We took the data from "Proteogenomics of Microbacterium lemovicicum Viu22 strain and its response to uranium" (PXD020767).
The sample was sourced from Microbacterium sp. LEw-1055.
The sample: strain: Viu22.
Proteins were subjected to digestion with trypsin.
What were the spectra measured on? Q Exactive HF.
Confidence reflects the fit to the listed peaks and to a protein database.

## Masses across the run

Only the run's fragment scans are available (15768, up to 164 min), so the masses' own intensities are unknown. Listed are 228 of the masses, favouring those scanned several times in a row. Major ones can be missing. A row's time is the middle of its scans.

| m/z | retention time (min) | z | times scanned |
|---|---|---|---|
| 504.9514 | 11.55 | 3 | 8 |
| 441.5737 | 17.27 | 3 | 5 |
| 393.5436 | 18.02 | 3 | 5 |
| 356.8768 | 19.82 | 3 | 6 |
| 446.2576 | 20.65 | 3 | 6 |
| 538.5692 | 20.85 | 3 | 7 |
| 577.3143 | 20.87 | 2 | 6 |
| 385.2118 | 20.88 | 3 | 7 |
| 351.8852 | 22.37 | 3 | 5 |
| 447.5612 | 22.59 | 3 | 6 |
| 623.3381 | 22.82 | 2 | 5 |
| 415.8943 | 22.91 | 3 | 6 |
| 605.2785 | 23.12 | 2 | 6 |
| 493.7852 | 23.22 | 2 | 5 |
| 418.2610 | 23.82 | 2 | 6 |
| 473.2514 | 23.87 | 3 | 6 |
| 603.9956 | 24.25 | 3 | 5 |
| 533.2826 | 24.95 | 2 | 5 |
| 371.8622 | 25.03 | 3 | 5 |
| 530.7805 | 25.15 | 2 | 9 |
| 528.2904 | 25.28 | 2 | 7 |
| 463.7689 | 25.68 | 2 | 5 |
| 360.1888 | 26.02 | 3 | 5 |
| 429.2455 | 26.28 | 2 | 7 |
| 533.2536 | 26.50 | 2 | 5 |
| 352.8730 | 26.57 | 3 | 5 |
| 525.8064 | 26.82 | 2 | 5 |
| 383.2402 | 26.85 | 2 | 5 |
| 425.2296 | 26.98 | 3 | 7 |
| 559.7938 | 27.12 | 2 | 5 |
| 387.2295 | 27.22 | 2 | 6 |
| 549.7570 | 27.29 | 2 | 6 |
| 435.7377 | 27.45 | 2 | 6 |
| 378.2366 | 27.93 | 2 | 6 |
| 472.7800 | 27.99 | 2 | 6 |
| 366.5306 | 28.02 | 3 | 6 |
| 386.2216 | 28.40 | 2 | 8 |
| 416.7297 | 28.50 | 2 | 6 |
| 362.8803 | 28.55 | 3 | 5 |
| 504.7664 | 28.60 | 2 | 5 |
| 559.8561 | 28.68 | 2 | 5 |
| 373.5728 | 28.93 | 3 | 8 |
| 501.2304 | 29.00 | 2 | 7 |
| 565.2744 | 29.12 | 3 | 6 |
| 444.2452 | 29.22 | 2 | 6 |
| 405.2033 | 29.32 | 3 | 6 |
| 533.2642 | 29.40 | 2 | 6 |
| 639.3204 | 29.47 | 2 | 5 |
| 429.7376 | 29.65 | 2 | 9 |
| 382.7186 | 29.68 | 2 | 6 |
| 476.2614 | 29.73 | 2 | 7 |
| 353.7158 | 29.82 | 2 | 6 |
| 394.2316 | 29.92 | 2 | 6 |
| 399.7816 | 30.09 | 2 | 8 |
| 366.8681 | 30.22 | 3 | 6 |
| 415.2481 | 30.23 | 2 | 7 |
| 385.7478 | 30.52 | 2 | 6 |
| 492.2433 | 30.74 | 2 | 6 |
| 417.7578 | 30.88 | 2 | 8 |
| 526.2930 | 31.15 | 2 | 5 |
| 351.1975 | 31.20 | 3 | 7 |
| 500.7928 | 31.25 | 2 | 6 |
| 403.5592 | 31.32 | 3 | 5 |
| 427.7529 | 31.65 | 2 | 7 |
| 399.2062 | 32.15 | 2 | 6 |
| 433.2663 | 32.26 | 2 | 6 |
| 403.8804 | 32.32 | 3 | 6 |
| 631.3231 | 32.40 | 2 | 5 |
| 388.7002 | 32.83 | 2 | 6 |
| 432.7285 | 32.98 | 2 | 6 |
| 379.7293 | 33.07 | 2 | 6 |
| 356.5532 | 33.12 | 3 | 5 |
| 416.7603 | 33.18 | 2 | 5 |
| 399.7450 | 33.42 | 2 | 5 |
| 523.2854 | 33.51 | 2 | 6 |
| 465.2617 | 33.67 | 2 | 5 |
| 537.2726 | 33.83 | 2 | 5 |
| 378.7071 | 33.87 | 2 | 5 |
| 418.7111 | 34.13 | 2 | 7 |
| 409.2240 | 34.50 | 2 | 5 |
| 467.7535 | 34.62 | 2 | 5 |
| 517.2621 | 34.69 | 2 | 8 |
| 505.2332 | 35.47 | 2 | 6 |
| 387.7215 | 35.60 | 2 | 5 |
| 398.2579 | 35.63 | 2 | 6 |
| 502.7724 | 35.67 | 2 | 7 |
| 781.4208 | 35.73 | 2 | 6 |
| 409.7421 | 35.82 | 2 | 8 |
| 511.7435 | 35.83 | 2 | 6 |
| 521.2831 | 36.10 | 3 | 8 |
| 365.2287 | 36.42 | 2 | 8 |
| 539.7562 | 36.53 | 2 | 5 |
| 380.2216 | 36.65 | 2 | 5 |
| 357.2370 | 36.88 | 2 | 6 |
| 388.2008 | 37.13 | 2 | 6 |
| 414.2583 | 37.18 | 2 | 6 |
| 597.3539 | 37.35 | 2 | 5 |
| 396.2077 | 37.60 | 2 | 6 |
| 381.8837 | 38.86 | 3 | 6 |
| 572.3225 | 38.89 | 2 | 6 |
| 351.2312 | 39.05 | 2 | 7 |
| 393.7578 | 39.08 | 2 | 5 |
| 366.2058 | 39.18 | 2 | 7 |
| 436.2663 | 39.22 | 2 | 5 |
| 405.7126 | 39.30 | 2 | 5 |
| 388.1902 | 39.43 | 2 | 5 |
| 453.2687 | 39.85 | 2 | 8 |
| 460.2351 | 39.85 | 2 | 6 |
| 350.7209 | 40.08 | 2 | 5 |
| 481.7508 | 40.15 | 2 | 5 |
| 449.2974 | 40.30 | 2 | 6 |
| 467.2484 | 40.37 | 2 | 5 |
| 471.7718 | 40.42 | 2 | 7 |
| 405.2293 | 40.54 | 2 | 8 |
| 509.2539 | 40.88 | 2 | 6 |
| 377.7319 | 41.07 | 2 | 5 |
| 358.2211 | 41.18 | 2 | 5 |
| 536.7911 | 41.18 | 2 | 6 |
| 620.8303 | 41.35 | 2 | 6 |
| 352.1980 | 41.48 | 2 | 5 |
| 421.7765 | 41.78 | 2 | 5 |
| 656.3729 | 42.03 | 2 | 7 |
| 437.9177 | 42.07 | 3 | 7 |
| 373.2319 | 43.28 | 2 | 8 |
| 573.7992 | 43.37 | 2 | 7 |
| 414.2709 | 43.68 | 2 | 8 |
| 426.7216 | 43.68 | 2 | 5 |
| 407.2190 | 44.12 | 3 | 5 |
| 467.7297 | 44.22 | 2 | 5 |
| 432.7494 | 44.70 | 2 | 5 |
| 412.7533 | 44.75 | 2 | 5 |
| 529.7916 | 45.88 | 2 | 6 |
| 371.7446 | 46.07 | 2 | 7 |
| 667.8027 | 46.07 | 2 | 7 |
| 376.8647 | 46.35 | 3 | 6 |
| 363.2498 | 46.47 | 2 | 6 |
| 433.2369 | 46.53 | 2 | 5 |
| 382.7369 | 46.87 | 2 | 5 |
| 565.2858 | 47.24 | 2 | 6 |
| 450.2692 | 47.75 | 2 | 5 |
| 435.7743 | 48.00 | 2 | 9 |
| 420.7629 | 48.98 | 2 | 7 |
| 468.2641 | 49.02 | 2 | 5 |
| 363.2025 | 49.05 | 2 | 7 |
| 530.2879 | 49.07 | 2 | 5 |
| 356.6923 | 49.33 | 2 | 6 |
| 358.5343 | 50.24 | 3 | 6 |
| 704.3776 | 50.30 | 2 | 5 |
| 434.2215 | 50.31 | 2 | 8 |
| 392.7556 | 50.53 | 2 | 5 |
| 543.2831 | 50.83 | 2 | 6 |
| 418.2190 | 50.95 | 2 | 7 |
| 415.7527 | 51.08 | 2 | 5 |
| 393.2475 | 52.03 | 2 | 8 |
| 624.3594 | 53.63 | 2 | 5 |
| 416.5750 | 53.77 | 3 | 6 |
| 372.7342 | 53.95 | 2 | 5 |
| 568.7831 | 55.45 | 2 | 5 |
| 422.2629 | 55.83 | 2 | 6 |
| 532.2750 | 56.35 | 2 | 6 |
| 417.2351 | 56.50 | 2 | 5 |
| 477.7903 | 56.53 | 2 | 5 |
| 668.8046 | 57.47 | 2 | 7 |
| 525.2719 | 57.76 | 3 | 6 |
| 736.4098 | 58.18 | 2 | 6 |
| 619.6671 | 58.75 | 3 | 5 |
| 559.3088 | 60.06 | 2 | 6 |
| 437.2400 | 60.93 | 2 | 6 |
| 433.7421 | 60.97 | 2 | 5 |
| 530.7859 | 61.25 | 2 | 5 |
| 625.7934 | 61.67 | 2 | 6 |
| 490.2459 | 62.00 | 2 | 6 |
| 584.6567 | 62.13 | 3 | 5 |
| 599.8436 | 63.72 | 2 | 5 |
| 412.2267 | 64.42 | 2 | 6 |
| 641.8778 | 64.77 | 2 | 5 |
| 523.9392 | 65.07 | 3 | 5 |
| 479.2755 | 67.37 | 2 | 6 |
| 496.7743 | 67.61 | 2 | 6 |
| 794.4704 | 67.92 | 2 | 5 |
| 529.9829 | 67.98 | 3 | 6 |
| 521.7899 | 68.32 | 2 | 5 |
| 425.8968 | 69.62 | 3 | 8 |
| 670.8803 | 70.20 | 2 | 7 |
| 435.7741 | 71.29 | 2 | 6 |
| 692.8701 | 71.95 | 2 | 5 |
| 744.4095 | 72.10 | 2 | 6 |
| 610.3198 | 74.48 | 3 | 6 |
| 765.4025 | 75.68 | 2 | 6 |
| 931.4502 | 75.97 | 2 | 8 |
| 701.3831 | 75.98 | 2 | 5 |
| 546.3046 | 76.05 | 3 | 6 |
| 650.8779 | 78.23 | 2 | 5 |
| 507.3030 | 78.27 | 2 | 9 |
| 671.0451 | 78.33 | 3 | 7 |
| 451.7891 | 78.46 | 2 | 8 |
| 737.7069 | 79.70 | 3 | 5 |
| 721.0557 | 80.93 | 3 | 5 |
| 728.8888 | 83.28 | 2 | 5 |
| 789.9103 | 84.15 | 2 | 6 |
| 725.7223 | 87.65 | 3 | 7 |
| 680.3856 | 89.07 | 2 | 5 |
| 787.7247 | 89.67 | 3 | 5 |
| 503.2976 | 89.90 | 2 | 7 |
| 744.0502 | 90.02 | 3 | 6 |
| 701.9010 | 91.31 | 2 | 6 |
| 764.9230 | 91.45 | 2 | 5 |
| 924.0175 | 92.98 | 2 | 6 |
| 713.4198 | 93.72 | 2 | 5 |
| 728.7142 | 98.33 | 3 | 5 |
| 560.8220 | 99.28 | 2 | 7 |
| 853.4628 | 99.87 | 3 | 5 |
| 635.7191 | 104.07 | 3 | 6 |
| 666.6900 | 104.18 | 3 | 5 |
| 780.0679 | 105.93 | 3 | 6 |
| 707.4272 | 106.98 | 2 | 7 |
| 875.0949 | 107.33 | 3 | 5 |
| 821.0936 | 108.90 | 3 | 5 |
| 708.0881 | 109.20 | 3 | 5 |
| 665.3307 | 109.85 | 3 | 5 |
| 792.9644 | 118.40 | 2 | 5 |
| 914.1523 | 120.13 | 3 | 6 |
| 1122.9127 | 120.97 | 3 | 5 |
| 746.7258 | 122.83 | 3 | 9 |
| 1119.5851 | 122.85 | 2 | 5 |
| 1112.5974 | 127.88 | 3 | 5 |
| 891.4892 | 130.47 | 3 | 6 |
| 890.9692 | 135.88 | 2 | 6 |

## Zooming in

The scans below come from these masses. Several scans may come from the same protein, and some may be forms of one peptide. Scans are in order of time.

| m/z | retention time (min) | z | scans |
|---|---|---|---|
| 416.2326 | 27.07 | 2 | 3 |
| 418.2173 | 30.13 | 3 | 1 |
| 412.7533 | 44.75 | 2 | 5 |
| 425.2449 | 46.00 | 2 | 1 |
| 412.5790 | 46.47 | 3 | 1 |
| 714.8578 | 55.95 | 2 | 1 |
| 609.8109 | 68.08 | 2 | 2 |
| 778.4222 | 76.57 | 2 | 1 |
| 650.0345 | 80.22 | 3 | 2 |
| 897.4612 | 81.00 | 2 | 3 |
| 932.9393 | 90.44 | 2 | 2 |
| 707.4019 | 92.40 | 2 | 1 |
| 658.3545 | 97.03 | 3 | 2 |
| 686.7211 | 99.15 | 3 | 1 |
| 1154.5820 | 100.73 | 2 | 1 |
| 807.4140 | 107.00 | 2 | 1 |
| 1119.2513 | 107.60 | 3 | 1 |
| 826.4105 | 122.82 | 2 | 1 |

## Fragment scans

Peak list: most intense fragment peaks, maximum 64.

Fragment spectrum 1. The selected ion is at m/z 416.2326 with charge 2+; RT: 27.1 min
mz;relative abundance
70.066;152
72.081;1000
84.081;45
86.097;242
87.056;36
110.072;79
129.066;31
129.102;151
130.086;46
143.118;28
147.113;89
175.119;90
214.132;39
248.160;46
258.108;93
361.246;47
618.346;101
Annotation: 72.081 -> immonium V, 84.081 -> immonium K-NH3, 86.097 -> immonium L/I, 87.056 -> a2, 129.066 -> int(GA), 129.102 -> y1-H2O, 130.086 -> y1-NH3, 147.113 -> y1, 248.160 -> y2, 258.108 -> int(GAE), 361.246 -> y3, 618.346 -> y6
Top hit: GGVGAELTK (0.99)

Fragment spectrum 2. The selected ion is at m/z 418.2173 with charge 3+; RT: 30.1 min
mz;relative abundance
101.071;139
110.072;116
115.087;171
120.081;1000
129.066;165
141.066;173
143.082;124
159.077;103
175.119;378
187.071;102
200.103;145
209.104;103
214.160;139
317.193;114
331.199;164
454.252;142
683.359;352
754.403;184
Annotation: 110.072 -> immonium H, 159.077 -> a2, 175.119 -> y1, 187.071 -> b2, 200.103 -> int(GAA), 317.193 -> y3, 454.252 -> y4, 683.359 -> y7, 754.403 -> y8
Top hit: ADLGAAASAAHAAR (0.90)

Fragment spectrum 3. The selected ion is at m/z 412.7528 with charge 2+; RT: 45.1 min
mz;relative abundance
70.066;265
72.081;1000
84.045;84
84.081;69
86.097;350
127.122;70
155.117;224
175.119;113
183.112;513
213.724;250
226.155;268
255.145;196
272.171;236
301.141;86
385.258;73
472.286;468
Annotation: 70.066 -> immonium P, 86.097 -> immonium L/I, 175.119 -> y1, 255.145 -> y2-NH3, 272.171 -> y2, 385.258 -> y3
Top hit: LATPGLPR (0.60)
Protein: IS481-like element IS5564 family transposase (NMQ05_12945, A0ACD4B3W6, Microbacterium maritypicum), if the peptide is right

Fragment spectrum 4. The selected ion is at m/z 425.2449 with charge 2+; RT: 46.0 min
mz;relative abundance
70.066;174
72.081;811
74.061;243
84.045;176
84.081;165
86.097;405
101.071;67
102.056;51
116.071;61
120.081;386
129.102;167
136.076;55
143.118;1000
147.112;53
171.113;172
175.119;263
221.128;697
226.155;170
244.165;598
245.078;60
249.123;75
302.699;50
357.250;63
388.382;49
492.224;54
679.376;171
Annotation: none
Top hit: unidentified

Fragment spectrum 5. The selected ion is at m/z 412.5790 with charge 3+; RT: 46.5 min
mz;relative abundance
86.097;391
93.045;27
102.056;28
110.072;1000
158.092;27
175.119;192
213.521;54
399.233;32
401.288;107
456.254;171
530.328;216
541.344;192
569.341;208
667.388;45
Annotation: 86.097 -> immonium L/I, 102.056 -> immonium E, 110.072 -> immonium H, 158.092 -> y1-NH3, 175.119 -> y1, 399.233 -> b3, 401.288 -> y3, 456.254 -> b4, 530.328 -> y4, 541.344 -> a5, 569.341 -> b5, 667.388 -> y5
Top hit: RLEGIHELIR (0.99)

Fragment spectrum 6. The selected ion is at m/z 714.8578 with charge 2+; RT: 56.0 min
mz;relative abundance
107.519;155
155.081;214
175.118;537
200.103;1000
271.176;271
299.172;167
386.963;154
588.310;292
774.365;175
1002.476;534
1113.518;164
Annotation: 175.118 -> y1, 200.103 -> b3, 271.176 -> a4, 299.172 -> b4, 588.310 -> y5, 774.365 -> y7, 1002.476 -> y9, 1113.518 -> y10-NH3
Top hit: AGAVQDLADQGIDR (0.90)

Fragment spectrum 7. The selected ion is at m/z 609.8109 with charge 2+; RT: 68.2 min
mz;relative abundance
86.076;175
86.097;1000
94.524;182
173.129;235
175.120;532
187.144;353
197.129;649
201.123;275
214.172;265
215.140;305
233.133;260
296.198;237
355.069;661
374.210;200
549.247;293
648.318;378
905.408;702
Annotation: 86.097 -> immonium L/I, 173.129 -> int(TV-CO), 175.120 -> y1, 187.144 -> a2, 197.129 -> b2-H2O, 201.123 -> int(TV), 215.140 -> b2, 296.198 -> b3-H2O, 549.247 -> y4, 648.318 -> y5, 905.408 -> y7
Top hit: LTVEQVMQDR (0.99)

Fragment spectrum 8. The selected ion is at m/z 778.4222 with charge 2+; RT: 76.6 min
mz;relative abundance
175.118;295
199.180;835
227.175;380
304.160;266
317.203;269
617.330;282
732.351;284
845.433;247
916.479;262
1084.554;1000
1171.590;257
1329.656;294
Annotation: 175.118 -> y1, 199.180 -> a2, 227.175 -> b2, 304.160 -> y2, 617.330 -> y5, 732.351 -> y6, 845.433 -> y7, 916.479 -> y8, 1084.554 -> y10, 1171.590 -> y11, 1329.656 -> y13
Top hit: ILGTSPAAIDLAEER (0.99)

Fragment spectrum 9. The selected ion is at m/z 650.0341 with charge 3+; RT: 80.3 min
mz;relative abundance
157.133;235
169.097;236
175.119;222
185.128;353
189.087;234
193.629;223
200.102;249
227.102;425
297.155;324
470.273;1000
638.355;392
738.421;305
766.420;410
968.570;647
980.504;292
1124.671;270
Annotation: 157.133 -> int(LA-CO), 169.097 -> int(PA), 185.128 -> int(LA), 200.102 -> int(AQ), 227.102 -> int(EP), 297.155 -> int(PAQ), 470.273 -> b4, 638.355 -> b6, 738.421 -> a7, 766.420 -> b7, 968.570 -> y8, 980.504 -> b9
Top hit: RLAEPAQVDPELLQQLK (0.90)
Protein: DtxR family transcriptional regulator (MTE01_10270, A0A4Y3QJ04, Microbacterium testaceum)

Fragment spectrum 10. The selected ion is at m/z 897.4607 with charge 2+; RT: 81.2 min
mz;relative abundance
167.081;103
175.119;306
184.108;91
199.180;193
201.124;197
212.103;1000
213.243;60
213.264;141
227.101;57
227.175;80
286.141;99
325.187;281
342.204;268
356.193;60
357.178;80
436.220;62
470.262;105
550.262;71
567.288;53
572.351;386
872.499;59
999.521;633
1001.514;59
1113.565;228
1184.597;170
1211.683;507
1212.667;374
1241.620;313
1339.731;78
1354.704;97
Annotation: 175.119 -> y1, 201.124 -> a2, 325.187 -> int(IPN), 356.193 -> int(NLGA), 567.288 -> int(PNLGAN), 572.351 -> y5, 999.521 -> y9, 1113.565 -> y10, 1184.597 -> y11, 1241.620 -> y12, 1354.704 -> y13
Top hit: DIPNLGANPTNDGNLIR (0.90)

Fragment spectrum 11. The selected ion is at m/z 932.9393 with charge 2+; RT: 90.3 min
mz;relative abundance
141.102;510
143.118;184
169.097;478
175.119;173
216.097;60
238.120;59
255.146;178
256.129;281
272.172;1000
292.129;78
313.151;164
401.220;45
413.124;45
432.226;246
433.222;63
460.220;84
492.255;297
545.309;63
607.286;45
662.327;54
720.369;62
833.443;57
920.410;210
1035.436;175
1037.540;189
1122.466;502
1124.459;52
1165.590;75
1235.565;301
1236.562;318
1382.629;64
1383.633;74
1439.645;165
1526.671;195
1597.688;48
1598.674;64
Annotation: 141.102 -> int(PA-CO), 143.118 -> a2, 169.097 -> int(PA), 175.119 -> y1, 216.097 -> int(ASG), 238.120 -> int(PAS-H2O), 255.146 -> y2-NH3, 256.129 -> int(PAS), 272.172 -> y2, 292.129 -> int(SGF), 313.151 -> int(PASG), 401.220 -> y3, 460.220 -> int(PASGF), 662.327 -> y5, 920.410 -> y7, 1035.436 -> y8, 1122.466 -> y9, 1235.565 -> y10, 1236.562 -> y10 isotope, 1382.629 -> y11, 1383.633 -> y11 isotope, 1439.645 -> y12, 1526.671 -> y13, 1597.688 -> y14
Top hit: GIPASGFLSDEENFEPR (0.99)

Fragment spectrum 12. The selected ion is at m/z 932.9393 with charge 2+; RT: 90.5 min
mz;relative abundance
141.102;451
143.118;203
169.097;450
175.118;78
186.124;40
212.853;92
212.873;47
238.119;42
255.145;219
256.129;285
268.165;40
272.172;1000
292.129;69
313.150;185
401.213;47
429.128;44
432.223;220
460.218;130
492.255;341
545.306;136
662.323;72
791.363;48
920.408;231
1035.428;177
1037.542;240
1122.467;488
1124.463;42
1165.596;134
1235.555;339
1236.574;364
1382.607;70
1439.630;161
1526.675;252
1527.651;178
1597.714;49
The same precursor as scan 11 and at about the same time. The peaks in common include scan 11's y7, y8, y9, y10, y11, y12, y13 and y14.
Annotation: 141.102 -> int(PA-CO), 143.118 -> a2, 169.097 -> int(PA), 175.118 -> y1, 238.119 -> int(PAS-H2O), 255.145 -> y2-NH3, 256.129 -> int(PAS), 268.165 -> b3, 272.172 -> y2, 292.129 -> int(SGF), 313.150 -> int(PASG), 401.213 -> y3, 460.218 -> int(PASGF), 662.323 -> y5, 791.363 -> y6, 920.408 -> y7, 1035.428 -> y8, 1122.467 -> y9, 1235.555 -> y10, 1382.607 -> y11, 1439.630 -> y12, 1526.675 -> y13, 1597.714 -> y14
Top hit: GIPASGFLSDEENFEPR (0.99)

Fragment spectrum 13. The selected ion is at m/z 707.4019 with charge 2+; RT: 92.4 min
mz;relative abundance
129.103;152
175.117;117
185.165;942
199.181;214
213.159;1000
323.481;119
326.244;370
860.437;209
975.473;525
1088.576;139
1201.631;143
Annotation: 175.117 -> y1, 185.165 -> a2, 213.159 -> b2, 326.244 -> b3, 860.437 -> y8, 975.473 -> y9, 1088.576 -> y10, 1201.631 -> y11
Top hit: IVLIDGAEVDLTR (0.90)

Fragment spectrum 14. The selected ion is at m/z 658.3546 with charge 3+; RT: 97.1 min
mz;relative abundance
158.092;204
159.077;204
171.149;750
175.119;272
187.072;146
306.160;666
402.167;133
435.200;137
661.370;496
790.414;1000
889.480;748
Annotation: 158.092 -> y1-NH3, 159.077 -> int(TG), 175.119 -> y1, 187.072 -> int(GE), 306.160 -> y2, 435.200 -> y3, 661.370 -> y5, 790.414 -> y6, 889.480 -> y7
Top hit: RKDGLTGENLVELLEMR (0.90)

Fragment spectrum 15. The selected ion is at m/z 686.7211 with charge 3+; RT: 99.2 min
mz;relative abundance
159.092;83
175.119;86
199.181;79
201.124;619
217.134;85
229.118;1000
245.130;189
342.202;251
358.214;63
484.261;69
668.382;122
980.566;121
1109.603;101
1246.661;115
Annotation: 175.119 -> y1, 201.124 -> a2, 229.118 -> b2, 342.202 -> b3, 358.214 -> int(LPF), 484.261 -> y4, 668.382 -> y6, 980.566 -> y9, 1109.603 -> y10, 1246.661 -> y11
Top hit: VELLPFLHEQAIAITAHR (0.90)

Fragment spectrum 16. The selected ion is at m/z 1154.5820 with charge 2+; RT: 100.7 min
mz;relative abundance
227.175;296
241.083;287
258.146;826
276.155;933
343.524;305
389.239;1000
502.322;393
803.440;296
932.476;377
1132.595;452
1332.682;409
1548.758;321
Annotation: 227.175 -> int(LL), 258.146 -> y2-H2O, 276.155 -> y2, 389.239 -> y3, 502.322 -> y4, 803.440 -> b6, 932.476 -> b7, 1132.595 -> b9, 1332.682 -> b11, 1548.758 -> b13
Top hit: YREQLLETVAETDEELLEK (0.90)

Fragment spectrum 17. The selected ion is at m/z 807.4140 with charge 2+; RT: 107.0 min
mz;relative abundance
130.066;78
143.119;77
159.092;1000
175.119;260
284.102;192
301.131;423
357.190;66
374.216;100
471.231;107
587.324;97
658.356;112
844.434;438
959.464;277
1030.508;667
Annotation: 143.119 -> a2, 159.092 -> immonium W, 175.119 -> y1, 357.190 -> b3, 374.216 -> y3, 471.231 -> b4, 587.324 -> y5, 658.356 -> y6, 844.434 -> y7, 959.464 -> y8, 1030.508 -> y9
Top hit: AVWNIADWANVAQR (0.99)

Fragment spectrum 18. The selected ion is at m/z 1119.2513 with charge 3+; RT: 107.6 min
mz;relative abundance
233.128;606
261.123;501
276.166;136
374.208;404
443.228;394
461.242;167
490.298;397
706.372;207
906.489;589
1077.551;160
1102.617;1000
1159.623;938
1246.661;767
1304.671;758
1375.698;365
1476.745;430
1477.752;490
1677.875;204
Annotation: none
Top hit: no confident match
Some peaks fit a peptide that may have been co-isolated: KELSSSASTSVNLPYLSLTESGPVSLSETITR [z=3] - 276.166 -> y2, 490.298 -> y4, 706.372 -> y6, 906.489 -> y8, 1102.617 -> y10, 1246.661 -> y12, 1304.671 -> b13, 1375.698 -> y13, 1476.745 -> y14, 1677.875 -> b16

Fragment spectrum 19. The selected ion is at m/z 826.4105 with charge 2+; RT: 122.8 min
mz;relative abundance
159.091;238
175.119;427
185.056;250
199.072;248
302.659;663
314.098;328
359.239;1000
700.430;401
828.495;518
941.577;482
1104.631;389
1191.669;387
Annotation: 175.119 -> y1, 185.056 -> b2-H2O, 314.098 -> b3-H2O, 359.239 -> y3, 700.430 -> y6, 828.495 -> y7, 941.577 -> y8, 1104.631 -> y9, 1191.669 -> y10
Top hit: DSEESYLQLLDALR (0.99)

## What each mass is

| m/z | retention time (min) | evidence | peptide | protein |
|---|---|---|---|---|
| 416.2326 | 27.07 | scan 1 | GGVGAELTK | - |
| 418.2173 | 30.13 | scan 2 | ADLGAAASAAHAAR | - |
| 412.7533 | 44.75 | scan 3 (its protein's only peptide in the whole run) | LATPGLPR (uncertain) | IS481-like element IS5564 family transposase (A0ACD4B3W6), if the peptide is right (rests on one peptide) |
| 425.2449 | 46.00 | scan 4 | unassigned | - |
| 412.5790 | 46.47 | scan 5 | RLEGIHELIR | - |
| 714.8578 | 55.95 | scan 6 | AGAVQDLADQGIDR | - |
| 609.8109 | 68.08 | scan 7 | LTVEQVMQDR | - |
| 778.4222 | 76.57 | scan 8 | ILGTSPAAIDLAEER | - |
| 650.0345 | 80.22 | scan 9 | RLAEPAQVDPELLQQLK | DtxR family transcriptional regulator (A0A4Y3QJ04) |
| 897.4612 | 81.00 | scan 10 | DIPNLGANPTNDGNLIR | - |
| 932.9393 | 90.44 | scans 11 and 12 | GIPASGFLSDEENFEPR | - |
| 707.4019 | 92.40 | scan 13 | IVLIDGAEVDLTR | - |
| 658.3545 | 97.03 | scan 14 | RKDGLTGENLVELLEMR | - |
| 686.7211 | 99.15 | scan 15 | VELLPFLHEQAIAITAHR | - |
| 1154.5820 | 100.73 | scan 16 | YREQLLETVAETDEELLEK | - |
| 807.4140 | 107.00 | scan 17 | AVWNIADWANVAQR | - |
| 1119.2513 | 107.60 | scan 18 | unassigned | - |
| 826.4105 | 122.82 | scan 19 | DSEESYLQLLDALR | - |